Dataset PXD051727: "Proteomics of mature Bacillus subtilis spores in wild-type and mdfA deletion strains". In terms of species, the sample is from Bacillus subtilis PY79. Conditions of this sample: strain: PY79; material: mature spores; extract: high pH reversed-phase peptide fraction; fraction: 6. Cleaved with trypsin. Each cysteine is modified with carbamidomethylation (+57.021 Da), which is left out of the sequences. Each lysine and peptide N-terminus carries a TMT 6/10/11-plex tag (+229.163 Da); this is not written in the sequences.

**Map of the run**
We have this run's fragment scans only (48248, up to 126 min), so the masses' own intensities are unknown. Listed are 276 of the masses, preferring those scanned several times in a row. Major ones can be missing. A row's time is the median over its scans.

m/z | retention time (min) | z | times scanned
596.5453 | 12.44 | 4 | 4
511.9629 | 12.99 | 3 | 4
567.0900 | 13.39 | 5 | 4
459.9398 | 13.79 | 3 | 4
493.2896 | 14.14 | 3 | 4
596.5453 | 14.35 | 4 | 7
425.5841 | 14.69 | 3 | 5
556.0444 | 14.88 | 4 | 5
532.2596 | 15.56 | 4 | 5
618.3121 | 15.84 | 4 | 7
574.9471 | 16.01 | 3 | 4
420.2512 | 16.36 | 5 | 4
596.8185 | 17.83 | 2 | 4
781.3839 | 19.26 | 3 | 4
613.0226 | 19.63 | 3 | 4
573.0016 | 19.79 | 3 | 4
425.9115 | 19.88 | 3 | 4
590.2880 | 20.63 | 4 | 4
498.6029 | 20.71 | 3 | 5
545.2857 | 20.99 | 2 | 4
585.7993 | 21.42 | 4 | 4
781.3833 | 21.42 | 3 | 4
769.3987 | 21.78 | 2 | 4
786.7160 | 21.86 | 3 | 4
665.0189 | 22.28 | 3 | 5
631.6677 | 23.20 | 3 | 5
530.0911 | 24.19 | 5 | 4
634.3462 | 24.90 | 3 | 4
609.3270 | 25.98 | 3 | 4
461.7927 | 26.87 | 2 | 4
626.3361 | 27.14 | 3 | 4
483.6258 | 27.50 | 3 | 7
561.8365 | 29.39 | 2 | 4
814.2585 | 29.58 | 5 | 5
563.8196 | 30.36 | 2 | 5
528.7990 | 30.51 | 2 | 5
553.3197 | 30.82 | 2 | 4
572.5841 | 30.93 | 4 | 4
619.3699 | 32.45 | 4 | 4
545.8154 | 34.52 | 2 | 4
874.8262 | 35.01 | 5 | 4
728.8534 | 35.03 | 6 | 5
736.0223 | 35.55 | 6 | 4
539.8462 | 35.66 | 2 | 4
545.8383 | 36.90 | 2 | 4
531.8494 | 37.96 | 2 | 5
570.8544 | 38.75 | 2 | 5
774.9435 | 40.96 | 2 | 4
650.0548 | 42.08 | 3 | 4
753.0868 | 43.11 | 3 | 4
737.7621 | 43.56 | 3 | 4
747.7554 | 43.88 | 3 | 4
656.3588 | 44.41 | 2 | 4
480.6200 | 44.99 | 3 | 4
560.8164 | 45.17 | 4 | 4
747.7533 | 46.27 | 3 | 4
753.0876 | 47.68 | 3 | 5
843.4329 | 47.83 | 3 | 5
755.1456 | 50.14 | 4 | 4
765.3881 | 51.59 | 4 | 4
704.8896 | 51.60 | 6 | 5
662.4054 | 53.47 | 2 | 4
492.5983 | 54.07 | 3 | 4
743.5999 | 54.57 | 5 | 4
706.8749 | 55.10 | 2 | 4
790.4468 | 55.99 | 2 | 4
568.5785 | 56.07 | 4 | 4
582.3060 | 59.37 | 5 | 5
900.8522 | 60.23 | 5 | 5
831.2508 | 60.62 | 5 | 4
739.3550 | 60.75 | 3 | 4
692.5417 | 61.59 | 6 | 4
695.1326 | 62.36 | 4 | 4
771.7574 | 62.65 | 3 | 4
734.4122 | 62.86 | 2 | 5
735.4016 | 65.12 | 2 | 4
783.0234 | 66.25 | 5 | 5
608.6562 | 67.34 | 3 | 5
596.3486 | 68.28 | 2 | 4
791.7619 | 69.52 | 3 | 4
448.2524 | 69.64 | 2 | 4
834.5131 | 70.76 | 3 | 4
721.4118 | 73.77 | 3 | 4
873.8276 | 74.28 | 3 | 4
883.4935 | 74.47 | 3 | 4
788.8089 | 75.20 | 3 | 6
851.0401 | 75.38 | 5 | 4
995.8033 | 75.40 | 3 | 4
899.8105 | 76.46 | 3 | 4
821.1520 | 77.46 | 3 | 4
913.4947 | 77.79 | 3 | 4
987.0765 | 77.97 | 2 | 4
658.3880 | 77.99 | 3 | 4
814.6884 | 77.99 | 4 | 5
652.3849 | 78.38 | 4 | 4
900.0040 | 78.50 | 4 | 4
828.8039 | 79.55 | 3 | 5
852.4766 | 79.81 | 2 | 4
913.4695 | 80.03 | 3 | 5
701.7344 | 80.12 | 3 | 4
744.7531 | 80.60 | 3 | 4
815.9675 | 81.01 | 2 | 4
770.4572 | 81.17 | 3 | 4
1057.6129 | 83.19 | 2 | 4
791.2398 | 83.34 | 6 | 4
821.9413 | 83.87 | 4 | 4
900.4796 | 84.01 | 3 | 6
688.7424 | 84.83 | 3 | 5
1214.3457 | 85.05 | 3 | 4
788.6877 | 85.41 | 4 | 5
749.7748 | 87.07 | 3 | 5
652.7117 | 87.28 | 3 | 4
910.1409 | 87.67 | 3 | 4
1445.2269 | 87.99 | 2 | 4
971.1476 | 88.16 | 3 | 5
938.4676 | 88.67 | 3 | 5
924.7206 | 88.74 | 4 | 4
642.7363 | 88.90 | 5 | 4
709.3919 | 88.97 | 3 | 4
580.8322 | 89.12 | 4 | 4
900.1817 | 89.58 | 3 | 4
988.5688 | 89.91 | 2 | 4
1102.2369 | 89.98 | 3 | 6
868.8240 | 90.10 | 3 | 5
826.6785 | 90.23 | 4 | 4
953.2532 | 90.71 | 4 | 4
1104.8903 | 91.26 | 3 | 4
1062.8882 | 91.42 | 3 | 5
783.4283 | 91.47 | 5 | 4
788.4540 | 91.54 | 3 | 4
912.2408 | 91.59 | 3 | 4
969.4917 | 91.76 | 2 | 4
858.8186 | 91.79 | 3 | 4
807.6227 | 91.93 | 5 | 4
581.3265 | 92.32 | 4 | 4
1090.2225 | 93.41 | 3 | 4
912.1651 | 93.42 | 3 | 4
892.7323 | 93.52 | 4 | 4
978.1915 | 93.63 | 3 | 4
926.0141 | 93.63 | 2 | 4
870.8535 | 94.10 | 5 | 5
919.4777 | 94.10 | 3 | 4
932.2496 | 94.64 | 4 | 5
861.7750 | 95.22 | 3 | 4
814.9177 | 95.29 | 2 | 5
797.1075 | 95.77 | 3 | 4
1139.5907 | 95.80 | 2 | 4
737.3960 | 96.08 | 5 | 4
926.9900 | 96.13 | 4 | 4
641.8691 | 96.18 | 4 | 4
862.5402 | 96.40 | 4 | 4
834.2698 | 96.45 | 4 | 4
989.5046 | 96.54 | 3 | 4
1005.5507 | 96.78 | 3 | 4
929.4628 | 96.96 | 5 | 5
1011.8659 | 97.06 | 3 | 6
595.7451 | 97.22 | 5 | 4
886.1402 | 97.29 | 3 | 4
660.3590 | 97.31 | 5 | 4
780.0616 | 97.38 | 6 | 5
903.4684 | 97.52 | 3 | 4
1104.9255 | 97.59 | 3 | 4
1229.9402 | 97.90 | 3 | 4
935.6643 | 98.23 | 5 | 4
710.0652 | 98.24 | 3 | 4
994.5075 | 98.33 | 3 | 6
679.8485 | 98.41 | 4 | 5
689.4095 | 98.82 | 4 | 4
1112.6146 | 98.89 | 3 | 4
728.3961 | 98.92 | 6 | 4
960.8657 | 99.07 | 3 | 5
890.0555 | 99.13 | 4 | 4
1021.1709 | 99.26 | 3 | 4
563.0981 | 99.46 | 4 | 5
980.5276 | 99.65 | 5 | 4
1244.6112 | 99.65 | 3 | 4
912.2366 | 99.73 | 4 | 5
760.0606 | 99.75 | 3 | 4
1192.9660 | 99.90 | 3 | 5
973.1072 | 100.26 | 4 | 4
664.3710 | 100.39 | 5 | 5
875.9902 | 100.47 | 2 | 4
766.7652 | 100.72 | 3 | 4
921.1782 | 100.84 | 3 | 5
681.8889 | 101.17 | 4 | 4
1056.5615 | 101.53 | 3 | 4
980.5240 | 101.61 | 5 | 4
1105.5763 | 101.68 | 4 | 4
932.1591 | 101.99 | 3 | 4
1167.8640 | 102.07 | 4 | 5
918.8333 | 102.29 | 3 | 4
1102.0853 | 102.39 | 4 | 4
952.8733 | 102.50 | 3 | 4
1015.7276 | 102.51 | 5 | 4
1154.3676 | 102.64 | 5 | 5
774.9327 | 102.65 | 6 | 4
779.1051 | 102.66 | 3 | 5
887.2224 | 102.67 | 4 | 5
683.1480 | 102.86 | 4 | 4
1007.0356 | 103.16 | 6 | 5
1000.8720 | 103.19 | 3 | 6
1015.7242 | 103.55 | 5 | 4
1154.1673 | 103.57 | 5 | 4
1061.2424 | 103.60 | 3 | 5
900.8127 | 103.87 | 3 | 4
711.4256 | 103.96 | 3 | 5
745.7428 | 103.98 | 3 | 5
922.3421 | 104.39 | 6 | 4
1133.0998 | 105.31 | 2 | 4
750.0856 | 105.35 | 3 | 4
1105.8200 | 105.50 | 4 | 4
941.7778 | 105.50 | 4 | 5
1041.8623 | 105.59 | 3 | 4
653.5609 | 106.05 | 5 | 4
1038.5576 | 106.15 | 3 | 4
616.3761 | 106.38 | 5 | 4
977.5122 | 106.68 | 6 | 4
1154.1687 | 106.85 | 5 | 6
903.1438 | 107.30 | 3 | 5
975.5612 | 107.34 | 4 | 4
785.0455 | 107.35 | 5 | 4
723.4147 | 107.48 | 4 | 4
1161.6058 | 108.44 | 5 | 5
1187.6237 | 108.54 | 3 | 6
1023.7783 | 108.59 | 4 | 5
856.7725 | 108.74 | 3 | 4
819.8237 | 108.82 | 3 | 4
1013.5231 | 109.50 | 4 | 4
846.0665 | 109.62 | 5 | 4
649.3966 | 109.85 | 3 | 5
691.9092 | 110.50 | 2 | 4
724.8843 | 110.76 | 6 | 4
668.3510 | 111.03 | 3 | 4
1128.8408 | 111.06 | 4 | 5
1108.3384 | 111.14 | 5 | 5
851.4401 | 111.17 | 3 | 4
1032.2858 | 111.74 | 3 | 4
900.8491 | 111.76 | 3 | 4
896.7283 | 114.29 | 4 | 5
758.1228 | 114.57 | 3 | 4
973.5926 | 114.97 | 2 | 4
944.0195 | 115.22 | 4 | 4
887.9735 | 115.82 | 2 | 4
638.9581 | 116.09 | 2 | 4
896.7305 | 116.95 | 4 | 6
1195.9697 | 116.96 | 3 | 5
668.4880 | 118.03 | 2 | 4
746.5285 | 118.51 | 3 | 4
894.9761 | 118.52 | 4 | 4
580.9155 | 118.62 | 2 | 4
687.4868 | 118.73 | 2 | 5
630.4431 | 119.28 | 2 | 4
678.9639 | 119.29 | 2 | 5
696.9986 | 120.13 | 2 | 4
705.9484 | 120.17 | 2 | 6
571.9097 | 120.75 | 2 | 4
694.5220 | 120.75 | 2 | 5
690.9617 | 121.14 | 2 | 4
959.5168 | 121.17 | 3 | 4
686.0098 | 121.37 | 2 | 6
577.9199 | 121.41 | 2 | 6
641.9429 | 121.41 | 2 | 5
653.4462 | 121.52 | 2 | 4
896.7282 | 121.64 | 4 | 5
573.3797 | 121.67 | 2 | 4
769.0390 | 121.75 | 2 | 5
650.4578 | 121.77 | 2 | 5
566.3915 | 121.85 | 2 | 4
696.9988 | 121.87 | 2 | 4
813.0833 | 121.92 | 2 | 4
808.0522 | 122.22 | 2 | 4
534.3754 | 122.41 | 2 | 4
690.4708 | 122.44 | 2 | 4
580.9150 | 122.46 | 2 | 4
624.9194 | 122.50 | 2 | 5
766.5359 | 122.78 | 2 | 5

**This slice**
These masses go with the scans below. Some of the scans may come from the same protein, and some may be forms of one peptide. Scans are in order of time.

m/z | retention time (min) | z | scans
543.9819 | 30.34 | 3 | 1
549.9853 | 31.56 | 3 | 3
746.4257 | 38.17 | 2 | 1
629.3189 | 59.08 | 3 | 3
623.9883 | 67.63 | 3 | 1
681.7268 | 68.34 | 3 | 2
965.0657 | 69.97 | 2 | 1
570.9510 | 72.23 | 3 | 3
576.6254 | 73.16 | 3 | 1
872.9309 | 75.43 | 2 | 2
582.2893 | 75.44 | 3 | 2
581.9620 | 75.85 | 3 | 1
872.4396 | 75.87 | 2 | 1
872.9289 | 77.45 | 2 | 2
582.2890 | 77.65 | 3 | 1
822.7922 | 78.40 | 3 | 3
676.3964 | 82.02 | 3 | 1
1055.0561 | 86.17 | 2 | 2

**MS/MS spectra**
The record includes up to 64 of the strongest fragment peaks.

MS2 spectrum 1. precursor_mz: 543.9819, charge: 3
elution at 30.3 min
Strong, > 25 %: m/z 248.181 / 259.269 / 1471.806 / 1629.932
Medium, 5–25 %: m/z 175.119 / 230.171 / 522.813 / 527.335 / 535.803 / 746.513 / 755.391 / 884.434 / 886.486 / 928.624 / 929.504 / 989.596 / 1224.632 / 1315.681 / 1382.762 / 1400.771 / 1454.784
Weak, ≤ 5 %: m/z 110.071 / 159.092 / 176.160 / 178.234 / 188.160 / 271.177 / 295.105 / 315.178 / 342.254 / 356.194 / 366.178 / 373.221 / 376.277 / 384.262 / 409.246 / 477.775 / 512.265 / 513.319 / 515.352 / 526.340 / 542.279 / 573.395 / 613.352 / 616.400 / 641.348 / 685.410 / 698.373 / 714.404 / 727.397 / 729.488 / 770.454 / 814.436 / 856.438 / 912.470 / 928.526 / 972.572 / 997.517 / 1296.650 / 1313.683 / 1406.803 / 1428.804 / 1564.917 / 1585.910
First choice: AN[-17.0265]GSVGGEITKR (confidence 0.35); else something unlisted (confidence 0.65)
Fragment ions: 175.119 -> y_1, 746.513 -> y_4, 989.596 -> y_7, 542.279 -> b_4, 641.348 -> b_5, 698.373 -> b_6, 755.391 -> b_7, 884.434 -> b_8, 997.517 -> b_9, 515.352 -> y_2-NH3, 616.400 -> y_3-NH3, 729.488 -> y_4-NH3, 972.572 -> y_7-NH3, 613.352 -> a_5, 727.397 -> a_7, 856.438 -> a_8, 1629.932 -> p, 230.171 -> intact tag

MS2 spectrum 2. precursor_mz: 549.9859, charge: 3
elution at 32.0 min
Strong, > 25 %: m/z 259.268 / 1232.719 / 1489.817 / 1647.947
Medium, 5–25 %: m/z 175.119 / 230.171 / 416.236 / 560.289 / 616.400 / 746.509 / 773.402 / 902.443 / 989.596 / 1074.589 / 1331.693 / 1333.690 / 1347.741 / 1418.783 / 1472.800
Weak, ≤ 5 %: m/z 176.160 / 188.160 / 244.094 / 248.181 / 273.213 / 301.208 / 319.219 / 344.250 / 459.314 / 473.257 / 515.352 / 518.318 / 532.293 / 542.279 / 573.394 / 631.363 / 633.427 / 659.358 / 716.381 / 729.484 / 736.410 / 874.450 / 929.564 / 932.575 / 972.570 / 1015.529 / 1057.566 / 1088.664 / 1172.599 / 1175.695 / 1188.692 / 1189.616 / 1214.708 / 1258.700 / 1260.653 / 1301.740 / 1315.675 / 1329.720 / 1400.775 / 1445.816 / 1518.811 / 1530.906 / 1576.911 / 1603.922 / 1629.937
First choice: AN[+0.9840]GSVGGEITKR (confidence 0.99)
Fragment ions: 175.119 -> y_1, 633.427 -> y_3, 746.509 -> y_4, 932.575 -> y_6, 989.596 -> y_7, 1088.664 -> y_8, 1175.695 -> y_9, 1232.719 -> y_10, 1347.741 -> y_11, 301.208 -> b_1, 416.236 -> b_2, 473.257 -> b_3, 560.289 -> b_4, 659.358 -> b_5, 716.381 -> b_6, 773.402 -> b_7, 902.443 -> b_8, 1015.529 -> b_9, 515.352 -> y_2-NH3, 616.400 -> y_3-NH3, 729.484 -> y_4-NH3, 972.570 -> y_7-NH3, 1214.708 -> y_10-H2O, 542.279 -> b_4-H2O, 273.213 -> a_1, 532.293 -> a_4, 631.363 -> a_5, 874.450 -> a_8, 1647.947 -> p, 244.094 -> internal-GGE, 230.171 -> intact tag

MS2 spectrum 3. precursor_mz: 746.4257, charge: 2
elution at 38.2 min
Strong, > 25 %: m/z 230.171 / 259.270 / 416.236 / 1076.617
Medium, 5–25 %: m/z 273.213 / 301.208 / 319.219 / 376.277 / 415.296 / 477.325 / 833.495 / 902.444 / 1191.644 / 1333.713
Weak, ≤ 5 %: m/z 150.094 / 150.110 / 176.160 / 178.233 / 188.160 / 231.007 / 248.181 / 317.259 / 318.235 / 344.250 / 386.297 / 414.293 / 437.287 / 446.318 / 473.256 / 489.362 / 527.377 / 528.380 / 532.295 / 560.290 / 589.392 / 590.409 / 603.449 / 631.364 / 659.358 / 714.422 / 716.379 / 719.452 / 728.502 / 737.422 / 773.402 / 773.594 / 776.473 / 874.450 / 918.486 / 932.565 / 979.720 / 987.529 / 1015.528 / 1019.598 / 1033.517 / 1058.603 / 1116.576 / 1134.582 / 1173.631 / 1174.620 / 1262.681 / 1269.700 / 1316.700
Compared with scan 2, this peptide measures about 156.10 Da lighter. Recurring here: scan 2's b_2, b_3, b_4, b_5, b_6, b_7, b_8 and b_9. Shifted by that mass: scan 2's y_3 to 477.325 (y_2 here), y_4 to 590.409 (y_3 here), y_6 to 776.473 (y_5 here), y_7 to 833.495 (y_6 here), y_8 to 932.565 (y_7 here).
First choice: AN[+0.9840]GSVGGEITK (confidence 0.99)
Fragment ions: 376.277 -> y_1, 477.325 -> y_2, 590.409 -> y_3, 719.452 -> y_4, 776.473 -> y_5, 833.495 -> y_6, 932.565 -> y_7, 1019.598 -> y_8, 1076.617 -> y_9, 1191.644 -> y_10, 301.208 -> b_1, 416.236 -> b_2, 473.256 -> b_3, 560.290 -> b_4, 659.358 -> b_5, 716.379 -> b_6, 773.402 -> b_7, 902.444 -> b_8, 1015.528 -> b_9, 1116.576 -> b_10, 1058.603 -> y_9-H2O, 1173.631 -> y_10-H2O, 1174.620 -> y_10-NH3, 273.213 -> a_1, 532.295 -> a_4, 631.364 -> a_5, 874.450 -> a_8, 987.529 -> a_9, 737.422 -> p-H2O++, 230.171 -> intact tag

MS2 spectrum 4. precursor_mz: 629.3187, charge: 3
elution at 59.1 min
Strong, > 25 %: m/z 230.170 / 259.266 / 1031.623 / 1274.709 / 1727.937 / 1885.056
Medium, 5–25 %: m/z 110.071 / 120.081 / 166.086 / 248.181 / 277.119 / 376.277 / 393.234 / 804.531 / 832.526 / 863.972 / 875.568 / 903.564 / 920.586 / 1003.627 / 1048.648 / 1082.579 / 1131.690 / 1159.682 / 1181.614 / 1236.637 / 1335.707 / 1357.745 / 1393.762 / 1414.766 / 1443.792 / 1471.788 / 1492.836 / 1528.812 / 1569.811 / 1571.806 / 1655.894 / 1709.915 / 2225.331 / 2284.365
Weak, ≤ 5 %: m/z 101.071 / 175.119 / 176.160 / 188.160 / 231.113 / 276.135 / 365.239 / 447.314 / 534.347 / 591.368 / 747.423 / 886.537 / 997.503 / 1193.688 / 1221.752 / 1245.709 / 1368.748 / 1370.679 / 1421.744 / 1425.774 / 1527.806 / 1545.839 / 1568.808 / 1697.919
First choice: RLVSFAEQNM[+15.9949]GGGQF (confidence 0.90)
Fragment ions: 166.086 -> y_1, 832.526 -> b_5, 903.564 -> b_6, 1274.709 -> b_9, 1421.744 -> b_10, 276.135 -> y_2-H2O, 277.119 -> y_2-NH3, 886.537 -> b_6-NH3, 1357.745 -> b_10-CH4SO, 1414.766 -> b_11-CH4SO, 1471.788 -> b_12-CH4SO, 1528.812 -> b_13-CH4SO, 804.531 -> a_5, 875.568 -> a_6, 101.071 -> imm Q, 120.081 -> imm F, 230.170 -> intact tag

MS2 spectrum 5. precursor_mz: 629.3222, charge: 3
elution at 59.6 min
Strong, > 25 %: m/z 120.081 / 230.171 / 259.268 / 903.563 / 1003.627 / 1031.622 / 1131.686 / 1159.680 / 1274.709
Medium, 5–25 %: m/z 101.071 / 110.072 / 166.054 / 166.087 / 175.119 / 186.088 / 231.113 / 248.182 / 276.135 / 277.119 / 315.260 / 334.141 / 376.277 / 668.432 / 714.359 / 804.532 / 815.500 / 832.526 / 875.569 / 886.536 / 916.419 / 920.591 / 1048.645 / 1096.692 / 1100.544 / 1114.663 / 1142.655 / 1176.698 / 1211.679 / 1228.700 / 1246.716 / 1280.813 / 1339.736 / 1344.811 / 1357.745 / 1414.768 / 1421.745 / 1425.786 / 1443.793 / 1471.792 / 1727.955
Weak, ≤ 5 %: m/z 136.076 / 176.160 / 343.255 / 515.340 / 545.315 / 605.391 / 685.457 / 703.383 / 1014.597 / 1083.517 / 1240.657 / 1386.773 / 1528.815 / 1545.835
First choice: RLVSFAEQNM[+15.9949]GGGQF (confidence 0.45); else RLVSFAQQNM[+15.9949]GGGQF as its M+1 isotope (confidence 0.45)
The fragments do not clearly separate these candidates.
Fragment ions (best match): 166.087 -> y_1, 685.457 -> b_4, 832.526 -> b_5, 903.563 -> b_6, 1274.709 -> b_9, 1421.745 -> b_10, 276.135 -> y_2-H2O, 277.119 -> y_2-NH3, 334.141 -> y_3-NH3, 668.432 -> b_4-NH3, 815.500 -> b_5-NH3, 886.536 -> b_6-NH3, 1014.597 -> b_7-H2O, 1142.655 -> b_8-H2O, 1357.745 -> b_10-CH4SO, 1414.768 -> b_11-CH4SO, 1471.792 -> b_12-CH4SO, 1528.815 -> b_13-CH4SO, 804.532 -> a_5, 875.569 -> a_6, 1246.716 -> a_9, 101.071 -> imm Q, 120.081 -> imm F, 230.171 -> intact tag
Apparently also in the isolation window: ISDGTFSFR (2+), giving 175.119 -> y_1, 545.315 -> b_3, 703.383 -> b_5, 714.359 -> y_6, 916.419 -> y_8

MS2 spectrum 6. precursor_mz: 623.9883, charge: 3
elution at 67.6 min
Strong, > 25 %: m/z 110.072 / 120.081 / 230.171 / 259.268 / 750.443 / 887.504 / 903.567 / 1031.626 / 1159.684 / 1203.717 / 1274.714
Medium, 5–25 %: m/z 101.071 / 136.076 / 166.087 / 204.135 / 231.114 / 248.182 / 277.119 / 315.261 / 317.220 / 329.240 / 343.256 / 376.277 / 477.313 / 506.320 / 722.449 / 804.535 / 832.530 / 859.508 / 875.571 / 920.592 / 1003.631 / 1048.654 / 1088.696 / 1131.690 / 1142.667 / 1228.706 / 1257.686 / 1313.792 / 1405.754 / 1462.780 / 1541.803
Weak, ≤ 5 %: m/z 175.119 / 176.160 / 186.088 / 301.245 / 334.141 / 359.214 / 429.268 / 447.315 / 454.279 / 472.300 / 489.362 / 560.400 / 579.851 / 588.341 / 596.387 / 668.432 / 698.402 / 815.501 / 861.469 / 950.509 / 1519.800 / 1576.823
Against scan 4, this peptide measures about 15.99 Da lighter. Recurring here: scan 4's b_5, b_6, b_9 and y_1. Shifted by that mass: scan 4's b_10 to 1405.754.
First choice: RLVSFAEQNMGGGQF (confidence 0.98)
Fragment ions: 166.087 -> y_1, 832.530 -> b_5, 903.567 -> b_6, 1274.714 -> b_9, 1405.754 -> b_10, 1462.780 -> b_11, 1519.800 -> b_12, 1576.823 -> b_13, 277.119 -> y_2-NH3, 334.141 -> y_3-NH3, 668.432 -> b_4-NH3, 815.501 -> b_5-NH3, 1142.667 -> b_8-H2O, 1257.686 -> b_9-NH3, 804.535 -> a_5, 875.571 -> a_6, 101.071 -> imm Q, 120.081 -> imm F, 230.171 -> intact tag

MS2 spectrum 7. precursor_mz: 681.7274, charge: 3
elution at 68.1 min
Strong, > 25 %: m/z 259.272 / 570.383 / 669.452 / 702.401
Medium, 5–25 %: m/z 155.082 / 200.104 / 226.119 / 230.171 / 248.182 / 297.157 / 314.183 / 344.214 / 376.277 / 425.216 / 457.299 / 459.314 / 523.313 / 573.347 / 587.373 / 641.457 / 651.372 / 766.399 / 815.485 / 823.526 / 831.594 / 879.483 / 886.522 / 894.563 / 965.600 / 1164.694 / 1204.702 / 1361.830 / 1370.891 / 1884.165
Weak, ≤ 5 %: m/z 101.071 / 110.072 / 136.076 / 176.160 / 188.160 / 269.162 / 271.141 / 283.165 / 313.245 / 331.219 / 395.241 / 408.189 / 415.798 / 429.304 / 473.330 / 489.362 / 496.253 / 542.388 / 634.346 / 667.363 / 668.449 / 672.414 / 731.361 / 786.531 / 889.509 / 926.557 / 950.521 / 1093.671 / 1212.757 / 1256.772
First choice: NLLVPGAAQAIDQM[+15.9949]K (confidence 0.99)
Fragment ions: 376.277 -> y_1, 523.313 -> y_2, 651.372 -> y_3, 766.399 -> y_4, 879.483 -> y_5, 950.521 -> y_6, 344.214 -> b_1, 457.299 -> b_2, 570.383 -> b_3, 669.452 -> b_4, 823.526 -> b_6, 894.563 -> b_7, 965.600 -> b_8, 1164.694 -> b_10, 459.314 -> y_2-CH4SO, 587.373 -> y_3-CH4SO, 634.346 -> y_3-NH3, 702.401 -> y_4-CH4SO, 815.485 -> y_5-CH4SO, 886.522 -> y_6-CH4SO, 429.304 -> a_2, 542.388 -> a_3, 641.457 -> a_4, 155.082 -> internal-PG, 200.104 -> internal-AQ, 226.119 -> internal-PGA, 271.141 -> internal-AAQ, 297.157 -> internal-PGAA, 425.216 -> internal-PGAAQ, 496.253 -> internal-PGAAQA, 101.071 -> imm Q, 230.171 -> intact tag

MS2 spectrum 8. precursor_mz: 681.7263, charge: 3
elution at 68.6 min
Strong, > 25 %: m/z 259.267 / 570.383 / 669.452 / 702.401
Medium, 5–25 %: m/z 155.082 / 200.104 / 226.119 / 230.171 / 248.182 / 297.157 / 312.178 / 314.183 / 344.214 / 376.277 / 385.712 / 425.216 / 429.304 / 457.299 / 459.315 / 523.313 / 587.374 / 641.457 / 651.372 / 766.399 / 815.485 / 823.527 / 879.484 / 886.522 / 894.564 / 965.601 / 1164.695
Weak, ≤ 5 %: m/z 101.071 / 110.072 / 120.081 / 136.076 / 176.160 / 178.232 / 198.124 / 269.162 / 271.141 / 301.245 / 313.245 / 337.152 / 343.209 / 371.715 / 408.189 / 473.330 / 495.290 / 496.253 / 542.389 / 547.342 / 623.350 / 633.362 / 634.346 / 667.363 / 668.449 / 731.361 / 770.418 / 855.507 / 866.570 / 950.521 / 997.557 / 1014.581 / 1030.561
The same precursor as scan 7. Shared peaks include that scan's b_8, b_10, y_1, y_2, y_3, y_4, y_5 and y_6.
First choice: NLLVPGAAQAIDQM[+15.9949]K (confidence 0.99)
Fragment ions: 376.277 -> y_1, 523.313 -> y_2, 651.372 -> y_3, 766.399 -> y_4, 879.484 -> y_5, 950.521 -> y_6, 344.214 -> b_1, 457.299 -> b_2, 570.383 -> b_3, 669.452 -> b_4, 823.527 -> b_6, 894.564 -> b_7, 965.601 -> b_8, 1164.695 -> b_10, 459.315 -> y_2-CH4SO, 587.374 -> y_3-CH4SO, 633.362 -> y_3-H2O, 634.346 -> y_3-NH3, 702.401 -> y_4-CH4SO, 815.485 -> y_5-CH4SO, 886.522 -> y_6-CH4SO, 1014.581 -> y_7-CH4SO, 429.304 -> a_2, 542.389 -> a_3, 641.457 -> a_4, 866.570 -> a_7, 155.082 -> internal-PG, 200.104 -> internal-AQ, 226.119 -> internal-PGA, 271.141 -> internal-AAQ, 297.157 -> internal-PGAA, 425.216 -> internal-PGAAQ, 496.253 -> internal-PGAAQA, 101.071 -> imm Q, 230.171 -> intact tag

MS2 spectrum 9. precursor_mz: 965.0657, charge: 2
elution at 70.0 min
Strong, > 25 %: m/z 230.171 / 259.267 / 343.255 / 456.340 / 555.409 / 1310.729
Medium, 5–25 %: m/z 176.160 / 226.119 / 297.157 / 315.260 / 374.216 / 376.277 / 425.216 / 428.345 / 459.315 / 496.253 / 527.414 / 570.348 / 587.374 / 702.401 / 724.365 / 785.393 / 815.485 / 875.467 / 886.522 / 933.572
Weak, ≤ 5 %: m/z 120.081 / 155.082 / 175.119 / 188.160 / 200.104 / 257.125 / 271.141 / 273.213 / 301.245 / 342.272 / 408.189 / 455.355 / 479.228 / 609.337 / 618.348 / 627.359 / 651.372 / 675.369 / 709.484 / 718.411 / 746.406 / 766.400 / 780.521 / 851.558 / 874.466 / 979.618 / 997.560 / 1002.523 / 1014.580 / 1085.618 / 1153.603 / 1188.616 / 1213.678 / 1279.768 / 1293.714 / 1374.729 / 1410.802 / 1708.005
Compared with scan 8, this peptide measures about 114.04 Da lighter. Recurring here: that scan's y_1, y_3 and y_4. Shifted by that mass: that scan's b_2 to 343.255 (b_1 here), b_3 to 456.340 (b_2 here), b_4 to 555.409 (b_3 here), b_6 to 709.484 (b_5 here), b_7 to 780.521 (b_6 here).
First choice: LLVPGAAQAIDQM[+15.9949]K (confidence 0.99)
Fragment ions: 376.277 -> y_1, 651.372 -> y_3, 766.400 -> y_4, 1374.729 -> y_11, 343.255 -> b_1, 456.340 -> b_2, 555.409 -> b_3, 709.484 -> b_5, 780.521 -> b_6, 851.558 -> b_7, 979.618 -> b_8, 459.315 -> y_2-CH4SO, 587.374 -> y_3-CH4SO, 702.401 -> y_4-CH4SO, 815.485 -> y_5-CH4SO, 886.522 -> y_6-CH4SO, 1014.580 -> y_7-CH4SO, 1085.618 -> y_8-CH4SO, 1213.678 -> y_10-CH4SO, 1310.729 -> y_11-CH4SO, 315.260 -> a_1, 428.345 -> a_2, 527.414 -> a_3, 155.082 -> internal-PG, 200.104 -> internal-AQ, 226.119 -> internal-PGA, 271.141 -> internal-AAQ, 297.157 -> internal-PGAA, 425.216 -> internal-PGAAQ, 496.253 -> internal-PGAAQA, 230.171 -> intact tag

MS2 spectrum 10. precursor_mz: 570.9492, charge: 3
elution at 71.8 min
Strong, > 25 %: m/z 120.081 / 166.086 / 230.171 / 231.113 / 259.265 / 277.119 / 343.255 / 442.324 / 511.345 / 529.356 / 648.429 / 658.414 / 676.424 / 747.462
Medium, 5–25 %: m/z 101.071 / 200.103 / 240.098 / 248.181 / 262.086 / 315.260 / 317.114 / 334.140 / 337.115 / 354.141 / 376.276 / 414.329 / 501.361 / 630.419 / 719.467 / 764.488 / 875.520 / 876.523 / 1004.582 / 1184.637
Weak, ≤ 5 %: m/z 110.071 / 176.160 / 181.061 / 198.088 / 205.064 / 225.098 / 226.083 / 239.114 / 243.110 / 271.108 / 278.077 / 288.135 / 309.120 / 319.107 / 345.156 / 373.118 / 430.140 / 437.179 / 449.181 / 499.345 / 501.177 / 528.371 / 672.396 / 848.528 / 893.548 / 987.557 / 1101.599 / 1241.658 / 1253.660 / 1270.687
First choice: LVSFAEQQMGGGQ[-17.0265]F (confidence 0.45); else LVSFAEQQ[-17.0265]MGGGQF (confidence 0.10); else LVSFAEQ[-17.0265]QMGGGQF (confidence 0.10); else something unlisted (confidence 0.35)
Too few site-determining ions to place the modification firmly.
Fragment ions (best match): 166.086 -> y_1, 277.119 -> y_2, 334.140 -> y_3, 343.255 -> b_1, 442.324 -> b_2, 529.356 -> b_3, 676.424 -> b_4, 747.462 -> b_5, 317.114 -> y_3-NH3, 511.345 -> b_3-H2O, 658.414 -> b_4-H2O, 315.260 -> a_1, 414.329 -> a_2, 501.361 -> a_3, 648.429 -> a_4, 719.467 -> a_5, 226.083 -> internal-GGQ[-17.0265], 101.071 -> imm Q, 120.081 -> imm F, 230.171 -> intact tag

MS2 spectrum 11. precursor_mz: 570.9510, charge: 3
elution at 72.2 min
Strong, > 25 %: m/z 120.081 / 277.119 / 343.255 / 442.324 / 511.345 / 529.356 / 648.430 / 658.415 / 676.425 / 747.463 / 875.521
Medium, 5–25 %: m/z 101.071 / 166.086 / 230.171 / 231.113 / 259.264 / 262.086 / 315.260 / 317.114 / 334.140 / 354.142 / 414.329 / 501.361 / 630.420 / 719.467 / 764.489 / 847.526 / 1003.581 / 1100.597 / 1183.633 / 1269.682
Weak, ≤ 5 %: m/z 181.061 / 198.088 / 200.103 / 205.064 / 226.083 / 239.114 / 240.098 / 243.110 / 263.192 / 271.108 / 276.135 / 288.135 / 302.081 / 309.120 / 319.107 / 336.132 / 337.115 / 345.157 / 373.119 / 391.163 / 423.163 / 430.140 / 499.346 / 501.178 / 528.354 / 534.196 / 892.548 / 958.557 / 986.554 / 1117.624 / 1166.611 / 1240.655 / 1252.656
First choice: LVSFAEQQ[-17.0265]MGGGQF (confidence 0.30); else LVSFAEQQMGGGQ[-17.0265]F (confidence 0.25); else LVSFAEQ[-17.0265]QMGGGQF (confidence 0.10); else something unlisted (confidence 0.35)
Too few site-determining ions to place the modification firmly.
Fragment ions (best match): 166.086 -> y_1, 343.255 -> b_1, 442.324 -> b_2, 529.356 -> b_3, 676.425 -> b_4, 747.463 -> b_5, 276.135 -> y_2-H2O, 277.119 -> y_2-NH3, 334.140 -> y_3-NH3, 391.163 -> y_4-NH3, 511.345 -> b_3-H2O, 658.415 -> b_4-H2O, 986.554 -> b_7-H2O, 315.260 -> a_1, 414.329 -> a_2, 501.361 -> a_3, 648.430 -> a_4, 719.467 -> a_5, 240.098 -> internal-QQ[-17.0265], 243.110 -> internal-GGQ, 101.071 -> imm Q, 120.081 -> imm F, 230.171 -> intact tag

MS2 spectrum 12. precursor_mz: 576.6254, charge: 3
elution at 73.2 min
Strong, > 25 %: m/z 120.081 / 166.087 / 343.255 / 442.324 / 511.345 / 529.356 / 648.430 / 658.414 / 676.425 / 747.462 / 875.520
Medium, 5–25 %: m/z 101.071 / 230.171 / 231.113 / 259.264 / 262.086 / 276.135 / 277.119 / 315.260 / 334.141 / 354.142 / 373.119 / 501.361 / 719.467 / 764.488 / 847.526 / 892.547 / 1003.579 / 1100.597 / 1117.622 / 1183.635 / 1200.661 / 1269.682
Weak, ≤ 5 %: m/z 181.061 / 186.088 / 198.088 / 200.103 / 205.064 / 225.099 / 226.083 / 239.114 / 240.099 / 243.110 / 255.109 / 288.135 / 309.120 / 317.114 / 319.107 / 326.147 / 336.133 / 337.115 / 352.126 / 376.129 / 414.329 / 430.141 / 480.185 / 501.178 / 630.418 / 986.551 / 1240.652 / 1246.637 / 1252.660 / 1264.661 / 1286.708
First choice: LVSFAEQQMGGGQF (confidence 0.85); else something unlisted (confidence 0.15)
Fragment ions: 166.087 -> y_1, 343.255 -> b_1, 442.324 -> b_2, 529.356 -> b_3, 676.425 -> b_4, 747.462 -> b_5, 276.135 -> y_2-H2O, 277.119 -> y_2-NH3, 334.141 -> y_3-NH3, 511.345 -> b_3-H2O, 658.414 -> b_4-H2O, 986.551 -> b_7-H2O, 1246.637 -> b_9-NH3, 315.260 -> a_1, 414.329 -> a_2, 501.361 -> a_3, 648.430 -> a_4, 719.467 -> a_5, 186.088 -> internal-GQ, 243.110 -> internal-GGQ, 101.071 -> imm Q, 120.081 -> imm F, 230.171 -> intact tag

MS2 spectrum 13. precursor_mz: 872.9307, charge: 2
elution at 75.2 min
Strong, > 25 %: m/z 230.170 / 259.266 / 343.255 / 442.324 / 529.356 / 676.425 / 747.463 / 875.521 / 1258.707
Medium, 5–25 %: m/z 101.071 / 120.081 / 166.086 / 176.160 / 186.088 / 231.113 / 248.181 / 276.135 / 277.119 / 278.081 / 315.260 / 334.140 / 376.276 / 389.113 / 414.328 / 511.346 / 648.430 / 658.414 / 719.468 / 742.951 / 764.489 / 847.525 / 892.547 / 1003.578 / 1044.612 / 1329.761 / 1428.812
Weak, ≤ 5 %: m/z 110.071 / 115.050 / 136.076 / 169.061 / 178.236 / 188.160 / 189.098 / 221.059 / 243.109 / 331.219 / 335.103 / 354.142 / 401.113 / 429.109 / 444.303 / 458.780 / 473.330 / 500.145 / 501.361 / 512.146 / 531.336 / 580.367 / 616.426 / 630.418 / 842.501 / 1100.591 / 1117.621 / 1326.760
First choice: LVSFAEQQM[+15.9949]GGGQF as its M+1 isotope (confidence 0.55); else something unlisted (confidence 0.45)
Fragment ions: 166.086 -> y_1, 343.255 -> b_1, 442.324 -> b_2, 529.356 -> b_3, 676.425 -> b_4, 747.463 -> b_5, 276.135 -> y_2-H2O, 277.119 -> y_2-NH3, 334.140 -> y_3-NH3, 511.346 -> b_3-H2O, 658.414 -> b_4-H2O, 315.260 -> a_1, 414.328 -> a_2, 501.361 -> a_3, 648.430 -> a_4, 719.468 -> a_5, 243.109 -> internal-GGQ, 101.071 -> imm Q, 120.081 -> imm F, 230.170 -> intact tag

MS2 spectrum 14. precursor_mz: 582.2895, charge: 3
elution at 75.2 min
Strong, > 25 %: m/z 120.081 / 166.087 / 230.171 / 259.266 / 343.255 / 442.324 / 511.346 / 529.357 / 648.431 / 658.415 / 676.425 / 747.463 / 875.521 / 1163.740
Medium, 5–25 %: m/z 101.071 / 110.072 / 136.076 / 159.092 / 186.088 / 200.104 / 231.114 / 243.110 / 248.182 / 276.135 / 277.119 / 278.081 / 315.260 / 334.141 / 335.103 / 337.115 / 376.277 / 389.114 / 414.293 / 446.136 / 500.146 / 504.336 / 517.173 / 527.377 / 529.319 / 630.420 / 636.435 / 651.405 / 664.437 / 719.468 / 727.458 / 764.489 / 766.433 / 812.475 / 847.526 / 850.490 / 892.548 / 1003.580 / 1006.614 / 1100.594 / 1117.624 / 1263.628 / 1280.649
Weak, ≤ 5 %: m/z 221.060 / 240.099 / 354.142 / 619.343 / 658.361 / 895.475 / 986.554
First choice: LVSFAEQQM[+15.9949]GGGQF as its M+1 isotope (confidence 0.75); else something unlisted (confidence 0.25)
Fragment ions: 166.087 -> y_1, 343.255 -> b_1, 442.324 -> b_2, 529.357 -> b_3, 676.425 -> b_4, 747.463 -> b_5, 276.135 -> y_2-H2O, 277.119 -> y_2-NH3, 334.141 -> y_3-NH3, 511.346 -> b_3-H2O, 658.415 -> b_4-H2O, 986.554 -> b_7-H2O, 315.260 -> a_1, 648.431 -> a_4, 719.468 -> a_5, 186.088 -> internal-GQ, 243.110 -> internal-GGQ, 101.071 -> imm Q, 120.081 -> imm F, 230.171 -> intact tag

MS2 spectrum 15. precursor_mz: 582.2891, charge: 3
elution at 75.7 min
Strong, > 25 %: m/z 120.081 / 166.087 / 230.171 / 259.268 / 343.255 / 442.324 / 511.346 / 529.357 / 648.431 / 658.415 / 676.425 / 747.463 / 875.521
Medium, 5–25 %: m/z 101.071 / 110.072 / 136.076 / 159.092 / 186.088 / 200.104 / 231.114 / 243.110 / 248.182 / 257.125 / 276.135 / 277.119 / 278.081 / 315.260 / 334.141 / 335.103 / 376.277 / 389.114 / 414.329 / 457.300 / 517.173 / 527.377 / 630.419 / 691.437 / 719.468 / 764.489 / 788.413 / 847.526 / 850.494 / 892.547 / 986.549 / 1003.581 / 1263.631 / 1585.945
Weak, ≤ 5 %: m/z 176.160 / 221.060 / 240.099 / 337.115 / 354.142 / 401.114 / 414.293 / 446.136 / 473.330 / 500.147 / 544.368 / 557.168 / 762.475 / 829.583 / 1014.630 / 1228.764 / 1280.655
First choice: LVSFAQQQ[+0.9840]M[+15.9949]GGGQF as its M+1 isotope (confidence 0.80); else LVSFAQQQM[+15.9949]GGGQ[+0.9840]F as its M+1 isotope (confidence 0.10)
Fragment ions (best match): 166.087 -> y_1, 343.255 -> b_1, 442.324 -> b_2, 529.357 -> b_3, 676.425 -> b_4, 747.463 -> b_5, 875.521 -> b_6, 1003.581 -> b_7, 276.135 -> y_2-H2O, 277.119 -> y_2-NH3, 334.141 -> y_3-NH3, 511.346 -> b_3-H2O, 658.415 -> b_4-H2O, 986.549 -> b_7-NH3, 315.260 -> a_1, 414.329 -> a_2, 648.431 -> a_4, 719.468 -> a_5, 847.526 -> a_6, 186.088 -> internal-GQ, 200.104 -> internal-AQ, 243.110 -> internal-GGQ, 257.125 -> internal-QQ, 101.071 -> imm Q, 120.081 -> imm F, 230.171 -> intact tag

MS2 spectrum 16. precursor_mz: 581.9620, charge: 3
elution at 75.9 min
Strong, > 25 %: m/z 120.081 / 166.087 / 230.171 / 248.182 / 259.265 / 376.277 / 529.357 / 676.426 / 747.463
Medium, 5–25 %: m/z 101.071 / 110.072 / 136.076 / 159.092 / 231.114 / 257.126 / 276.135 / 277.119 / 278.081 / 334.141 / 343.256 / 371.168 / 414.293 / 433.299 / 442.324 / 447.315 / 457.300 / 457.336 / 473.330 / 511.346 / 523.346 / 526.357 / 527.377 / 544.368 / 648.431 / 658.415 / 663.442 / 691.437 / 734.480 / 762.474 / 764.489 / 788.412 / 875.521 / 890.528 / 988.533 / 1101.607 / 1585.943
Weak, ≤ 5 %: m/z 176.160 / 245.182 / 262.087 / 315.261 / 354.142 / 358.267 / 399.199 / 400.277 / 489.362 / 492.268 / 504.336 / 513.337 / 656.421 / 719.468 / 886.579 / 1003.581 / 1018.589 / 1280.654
First choice: LVSFAQQQM[+15.9949]GGGQF as its M+1 isotope (confidence 0.90)
Fragment ions: 166.087 -> y_1, 343.256 -> b_1, 442.324 -> b_2, 529.357 -> b_3, 676.426 -> b_4, 747.463 -> b_5, 875.521 -> b_6, 1003.581 -> b_7, 276.135 -> y_2-H2O, 277.119 -> y_2-NH3, 334.141 -> y_3-NH3, 511.346 -> b_3-H2O, 658.415 -> b_4-H2O, 315.261 -> a_1, 648.431 -> a_4, 719.468 -> a_5, 262.087 -> internal-M[+15.9949]GG, 101.071 -> imm Q, 120.081 -> imm F, 230.171 -> intact tag

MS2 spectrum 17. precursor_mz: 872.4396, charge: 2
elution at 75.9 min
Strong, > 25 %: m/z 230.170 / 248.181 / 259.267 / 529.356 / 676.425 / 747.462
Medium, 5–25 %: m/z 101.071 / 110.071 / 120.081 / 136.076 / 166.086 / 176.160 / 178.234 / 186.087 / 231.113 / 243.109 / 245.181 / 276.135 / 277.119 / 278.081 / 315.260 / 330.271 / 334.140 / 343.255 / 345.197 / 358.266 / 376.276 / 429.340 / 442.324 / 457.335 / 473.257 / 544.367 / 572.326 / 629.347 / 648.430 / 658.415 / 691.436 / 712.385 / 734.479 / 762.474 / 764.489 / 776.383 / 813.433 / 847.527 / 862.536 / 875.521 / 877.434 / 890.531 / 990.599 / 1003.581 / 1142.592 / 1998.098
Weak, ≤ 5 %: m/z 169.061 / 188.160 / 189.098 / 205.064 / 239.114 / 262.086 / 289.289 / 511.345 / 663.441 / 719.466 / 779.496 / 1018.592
First choice: LVSFAQQQM[+15.9949]GGGQF as its M+1 isotope (confidence 0.90)
Fragment ions: 166.086 -> y_1, 343.255 -> b_1, 442.324 -> b_2, 529.356 -> b_3, 676.425 -> b_4, 747.462 -> b_5, 875.521 -> b_6, 1003.581 -> b_7, 276.135 -> y_2-H2O, 277.119 -> y_2-NH3, 334.140 -> y_3-NH3, 511.345 -> b_3-H2O, 658.415 -> b_4-H2O, 315.260 -> a_1, 648.430 -> a_4, 719.466 -> a_5, 847.527 -> a_6, 243.109 -> internal-GGQ, 262.086 -> internal-M[+15.9949]GG, 101.071 -> imm Q, 120.081 -> imm F, 230.170 -> intact tag

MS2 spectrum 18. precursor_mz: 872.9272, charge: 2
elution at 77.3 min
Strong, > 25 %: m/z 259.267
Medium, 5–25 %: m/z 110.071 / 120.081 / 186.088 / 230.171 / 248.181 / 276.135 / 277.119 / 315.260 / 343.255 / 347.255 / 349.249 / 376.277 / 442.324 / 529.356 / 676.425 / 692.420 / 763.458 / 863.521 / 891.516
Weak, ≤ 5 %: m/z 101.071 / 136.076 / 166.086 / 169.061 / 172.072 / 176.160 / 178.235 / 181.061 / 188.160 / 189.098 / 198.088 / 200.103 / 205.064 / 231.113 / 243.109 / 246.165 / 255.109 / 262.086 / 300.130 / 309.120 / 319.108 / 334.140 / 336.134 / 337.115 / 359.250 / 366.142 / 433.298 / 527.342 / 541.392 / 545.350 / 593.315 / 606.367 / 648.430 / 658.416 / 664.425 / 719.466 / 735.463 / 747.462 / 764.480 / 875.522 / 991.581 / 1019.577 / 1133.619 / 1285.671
First choice: LVSFAQQ[+0.9840]Q[+0.9840]M[+15.9949]GGGQF (confidence 0.85); else something unlisted (confidence 0.15)
Fragment ions: 166.086 -> y_1, 343.255 -> b_1, 442.324 -> b_2, 529.356 -> b_3, 676.425 -> b_4, 747.462 -> b_5, 875.522 -> b_6, 276.135 -> y_2-H2O, 277.119 -> y_2-NH3, 334.140 -> y_3-NH3, 658.416 -> b_4-H2O, 315.260 -> a_1, 648.430 -> a_4, 719.466 -> a_5, 101.071 -> imm Q, 120.081 -> imm F, 230.171 -> intact tag

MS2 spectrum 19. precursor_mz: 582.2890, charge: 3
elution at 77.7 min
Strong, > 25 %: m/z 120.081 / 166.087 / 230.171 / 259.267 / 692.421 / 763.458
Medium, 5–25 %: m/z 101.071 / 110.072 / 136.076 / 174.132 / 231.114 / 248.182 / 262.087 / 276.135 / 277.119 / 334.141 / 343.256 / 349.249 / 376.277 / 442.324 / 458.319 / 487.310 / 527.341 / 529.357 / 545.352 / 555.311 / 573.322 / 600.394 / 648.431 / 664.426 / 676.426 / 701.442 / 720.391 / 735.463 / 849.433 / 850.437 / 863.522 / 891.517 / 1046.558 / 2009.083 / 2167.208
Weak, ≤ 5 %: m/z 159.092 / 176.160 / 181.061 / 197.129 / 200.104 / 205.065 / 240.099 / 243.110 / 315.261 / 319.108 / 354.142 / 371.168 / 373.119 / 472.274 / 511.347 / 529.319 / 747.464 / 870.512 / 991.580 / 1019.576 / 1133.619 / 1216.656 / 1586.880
First choice: LVSFAQQ[+0.9840]QM[+15.9949]GGGQF as its M+1 isotope (confidence 0.30); else LVSFAQQQ[+0.9840]M[+15.9949]GGGQF as its M+1 isotope (confidence 0.30); else LVSFAQQ[+0.9840]Q[+0.9840]M[+15.9949]GGGQF (confidence 0.10); else LVSFAQ[+0.9840]QQ[+0.9840]M[+15.9949]GGGQF (confidence 0.10); else something unlisted (confidence 0.20)
Fragment ions (best match): 166.087 -> y_1, 343.256 -> b_1, 442.324 -> b_2, 529.357 -> b_3, 676.426 -> b_4, 747.464 -> b_5, 276.135 -> y_2-H2O, 277.119 -> y_2-NH3, 334.141 -> y_3-NH3, 511.347 -> b_3-H2O, 315.261 -> a_1, 648.431 -> a_4, 243.110 -> internal-GGQ, 262.087 -> internal-M[+15.9949]GG, 319.108 -> internal-M[+15.9949]GGG, 101.071 -> imm Q, 120.081 -> imm F, 230.171 -> intact tag

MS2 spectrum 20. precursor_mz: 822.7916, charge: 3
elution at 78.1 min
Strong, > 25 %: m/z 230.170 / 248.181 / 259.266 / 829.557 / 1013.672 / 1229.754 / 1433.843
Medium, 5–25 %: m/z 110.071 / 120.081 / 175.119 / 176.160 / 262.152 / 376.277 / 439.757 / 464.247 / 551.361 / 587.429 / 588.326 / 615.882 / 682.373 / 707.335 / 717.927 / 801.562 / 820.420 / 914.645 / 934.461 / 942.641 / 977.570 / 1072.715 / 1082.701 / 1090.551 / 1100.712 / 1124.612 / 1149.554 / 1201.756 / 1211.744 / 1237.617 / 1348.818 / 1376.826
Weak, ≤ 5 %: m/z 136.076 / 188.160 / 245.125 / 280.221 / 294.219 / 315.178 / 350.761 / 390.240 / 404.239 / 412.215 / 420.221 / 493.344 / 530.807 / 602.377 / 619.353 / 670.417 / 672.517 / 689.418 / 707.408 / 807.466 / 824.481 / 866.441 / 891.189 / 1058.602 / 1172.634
First choice: KLEIASEFGVNLGADTTSR (confidence 0.99)
Fragment ions: 175.119 -> y_1, 262.152 -> y_2, 464.247 -> y_4, 707.335 -> y_7, 820.420 -> y_8, 934.461 -> y_9, 1090.551 -> y_11, 1237.617 -> y_12, 587.429 -> b_1, 294.219 -> b_1++, 350.761 -> b_2++, 829.557 -> b_3, 942.641 -> b_4, 1013.672 -> b_5, 1100.712 -> b_6, 1229.754 -> b_7, 1376.826 -> b_8, 1433.843 -> b_9, 245.125 -> y_2-NH3, 1082.701 -> b_6-H2O, 1211.744 -> b_7-H2O, 672.517 -> a_2, 801.562 -> a_3, 914.645 -> a_4, 1072.715 -> a_6, 1201.756 -> a_7, 120.081 -> imm F, 230.170 -> intact tag

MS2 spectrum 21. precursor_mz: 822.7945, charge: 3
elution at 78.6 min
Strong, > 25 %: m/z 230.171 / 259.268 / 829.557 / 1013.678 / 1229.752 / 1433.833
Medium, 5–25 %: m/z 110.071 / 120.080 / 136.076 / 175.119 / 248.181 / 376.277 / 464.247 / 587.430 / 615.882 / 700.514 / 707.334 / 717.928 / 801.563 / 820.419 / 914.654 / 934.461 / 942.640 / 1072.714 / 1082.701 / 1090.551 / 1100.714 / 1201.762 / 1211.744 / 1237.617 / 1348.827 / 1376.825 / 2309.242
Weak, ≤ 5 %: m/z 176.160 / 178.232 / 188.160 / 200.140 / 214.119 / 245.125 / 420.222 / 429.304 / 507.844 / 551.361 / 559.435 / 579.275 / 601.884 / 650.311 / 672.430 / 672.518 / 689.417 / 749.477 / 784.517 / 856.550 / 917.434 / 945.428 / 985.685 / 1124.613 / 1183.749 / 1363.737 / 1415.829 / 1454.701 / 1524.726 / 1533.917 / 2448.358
Same precursor as scan 20. The peaks in common include scan 20's b_9, y_1, y_4, y_7, y_8, y_9, y_11 and y_12.
First choice: KLEIASEFGVNLGADTTSR (confidence 0.99)
Fragment ions: 175.119 -> y_1, 464.247 -> y_4, 579.275 -> y_5, 650.311 -> y_6, 707.334 -> y_7, 820.419 -> y_8, 934.461 -> y_9, 1090.551 -> y_11, 1237.617 -> y_12, 1524.726 -> y_15, 587.430 -> b_1, 700.514 -> b_2, 829.557 -> b_3, 942.640 -> b_4, 1013.678 -> b_5, 1100.714 -> b_6, 1229.752 -> b_7, 1376.825 -> b_8, 1433.833 -> b_9, 245.125 -> y_2-NH3, 917.434 -> y_9-NH3, 1082.701 -> b_6-H2O, 1211.744 -> b_7-H2O, 1415.829 -> b_9-H2O, 559.435 -> a_1, 672.518 -> a_2, 801.563 -> a_3, 985.685 -> a_5, 1072.714 -> a_6, 1201.762 -> a_7, 1348.827 -> a_8, 214.119 -> internal-VN, 120.080 -> imm F, 230.171 -> intact tag

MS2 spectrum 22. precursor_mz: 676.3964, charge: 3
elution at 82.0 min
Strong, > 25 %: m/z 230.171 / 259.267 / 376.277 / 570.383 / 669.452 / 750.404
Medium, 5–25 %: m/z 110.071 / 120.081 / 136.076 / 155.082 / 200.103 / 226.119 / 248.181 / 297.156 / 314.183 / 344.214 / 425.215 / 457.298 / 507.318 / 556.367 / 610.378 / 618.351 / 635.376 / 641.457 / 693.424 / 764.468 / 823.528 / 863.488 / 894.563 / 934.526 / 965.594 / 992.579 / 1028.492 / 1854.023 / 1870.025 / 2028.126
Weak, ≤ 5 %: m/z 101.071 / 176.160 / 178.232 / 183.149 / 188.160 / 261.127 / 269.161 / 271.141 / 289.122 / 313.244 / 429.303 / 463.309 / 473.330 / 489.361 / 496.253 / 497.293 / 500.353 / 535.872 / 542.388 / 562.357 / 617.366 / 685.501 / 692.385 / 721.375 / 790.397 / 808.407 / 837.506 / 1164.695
Compared with scan 8, the neutral mass is about 15.99 Da lighter. Recurring here: scan 8's b_2, b_3, b_4, b_6, b_7, b_8, b_10 and y_1. Moved by the same mass: that scan's y_2 to 507.318, y_3 to 635.376, y_4 to 750.404, y_5 to 863.488, y_6 to 934.526.
First choice: NLLVPGAAQAIDQMK (confidence 0.99)
Fragment ions: 376.277 -> y_1, 507.318 -> y_2, 635.376 -> y_3, 750.404 -> y_4, 863.488 -> y_5, 934.526 -> y_6, 344.214 -> b_1, 457.298 -> b_2, 570.383 -> b_3, 669.452 -> b_4, 823.528 -> b_6, 894.563 -> b_7, 965.594 -> b_8, 1164.695 -> b_10, 617.366 -> y_3-H2O, 618.351 -> y_3-NH3, 429.303 -> a_2, 542.388 -> a_3, 641.457 -> a_4, 155.082 -> internal-PG, 200.103 -> internal-AQ, 226.119 -> internal-PGA, 271.141 -> internal-AAQ, 297.156 -> internal-PGAA, 425.215 -> internal-PGAAQ, 496.253 -> internal-PGAAQA, 101.071 -> imm Q, 230.171 -> intact tag

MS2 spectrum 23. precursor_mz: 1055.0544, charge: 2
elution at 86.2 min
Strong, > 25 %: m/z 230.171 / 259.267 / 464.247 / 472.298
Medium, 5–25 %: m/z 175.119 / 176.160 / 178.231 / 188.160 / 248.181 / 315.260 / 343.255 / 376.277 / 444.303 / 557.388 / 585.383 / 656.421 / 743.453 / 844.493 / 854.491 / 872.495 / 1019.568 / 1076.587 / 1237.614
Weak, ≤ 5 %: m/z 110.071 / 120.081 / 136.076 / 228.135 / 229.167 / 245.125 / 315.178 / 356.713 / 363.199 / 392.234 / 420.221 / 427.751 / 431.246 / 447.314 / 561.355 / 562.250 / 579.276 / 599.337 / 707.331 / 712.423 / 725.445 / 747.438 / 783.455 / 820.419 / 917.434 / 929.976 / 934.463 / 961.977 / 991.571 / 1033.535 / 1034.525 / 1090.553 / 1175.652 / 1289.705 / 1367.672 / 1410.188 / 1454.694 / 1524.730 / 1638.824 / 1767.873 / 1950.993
Against scan 20, the neutral mass is about 357.26 Da lighter. The peaks in common include scan 20's y_1, y_4, y_7, y_8, y_9, y_11 and y_12. Shifted by that mass: scan 20's b_3 to 472.298 (b_2 here), b_4 to 585.383 (b_3 here), b_5 to 656.421 (b_4 here), b_6 to 743.453 (b_5 here), b_7 to 872.495 (b_6 here).
First choice: LEIASEFGVNLGADTTSR (confidence 0.99)
Fragment ions: 175.119 -> y_1, 363.199 -> y_3, 464.247 -> y_4, 579.276 -> y_5, 707.331 -> y_7, 820.419 -> y_8, 934.463 -> y_9, 1033.535 -> y_10, 1090.553 -> y_11, 1237.614 -> y_12, 1524.730 -> y_15, 343.255 -> b_1, 472.298 -> b_2, 585.383 -> b_3, 656.421 -> b_4, 743.453 -> b_5, 872.495 -> b_6, 1019.568 -> b_7, 1076.587 -> b_8, 1175.652 -> b_9, 1289.705 -> b_10, 245.125 -> y_2-NH3, 562.250 -> y_5-NH3, 917.434 -> y_9-NH3, 725.445 -> b_5-H2O, 854.491 -> b_6-H2O, 315.260 -> a_1, 444.303 -> a_2, 557.388 -> a_3, 991.571 -> a_7, 228.135 -> internal-NL, 120.081 -> imm F, 230.171 -> intact tag

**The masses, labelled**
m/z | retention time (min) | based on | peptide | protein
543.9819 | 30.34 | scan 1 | AN[-17.0265]GSVGGEITKR (only a guess) | sspA (or a close relative), if the peptide is right
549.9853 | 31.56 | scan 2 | AN[+0.9840]GSVGGEITKR | sspA (or a close relative)
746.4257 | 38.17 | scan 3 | AN[+0.9840]GSVGGEITK | sspA (or a close relative)
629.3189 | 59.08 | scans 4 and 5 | RLVSFAEQNM[+15.9949]GGGQF | sspA (or a close relative)
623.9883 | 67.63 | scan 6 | RLVSFAEQNMGGGQF | sspA (or a close relative)
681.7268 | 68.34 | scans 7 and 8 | NLLVPGAAQAIDQM[+15.9949]K | sspA
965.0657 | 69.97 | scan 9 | LLVPGAAQAIDQM[+15.9949]K | sspA (or a close relative)
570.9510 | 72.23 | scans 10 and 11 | LVSFAEQQMGGGQ[-17.0265]F (only a guess) | a variant or close relative of sspA, if the peptide is right
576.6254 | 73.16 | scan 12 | LVSFAEQQMGGGQF | a variant or close relative of sspA
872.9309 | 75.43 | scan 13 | LVSFAEQQM[+15.9949]GGGQF as its M+1 isotope (uncertain) | a variant or close relative of sspA, if the peptide is right
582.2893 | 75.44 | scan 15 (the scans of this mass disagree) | LVSFAQQQ[+0.9840]M[+15.9949]GGGQF as its M+1 isotope (uncertain) | a variant or close relative of sspA
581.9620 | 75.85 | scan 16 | LVSFAQQQM[+15.9949]GGGQF as its M+1 isotope | a variant or close relative of sspA
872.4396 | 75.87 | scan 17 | LVSFAQQQM[+15.9949]GGGQF as its M+1 isotope | a variant or close relative of sspA
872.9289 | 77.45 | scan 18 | LVSFAQQ[+0.9840]Q[+0.9840]M[+15.9949]GGGQF | a variant or close relative of sspA
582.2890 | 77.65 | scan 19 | LVSFAQQ[+0.9840]QM[+15.9949]GGGQF as its M+1 isotope (only a guess) | a variant or close relative of sspA, if the peptide is right
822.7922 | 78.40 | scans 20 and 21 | KLEIASEFGVNLGADTTSR | sspA (or a close relative)
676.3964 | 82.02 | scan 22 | NLLVPGAAQAIDQMK | sspA
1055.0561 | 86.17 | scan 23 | LEIASEFGVNLGADTTSR | sspA (or a close relative)

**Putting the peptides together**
- Scans 2, 3, 4, 6, 7, 8, 9, 12, 15, 16, 17, 18, 20, 21, 22 and 23: 9 peptides of Small, acid-soluble spore protein A (sspA, P04831) or of its close relatives. Scans 1, 5, 10, 11, 13, 14 and 19 may belong here too.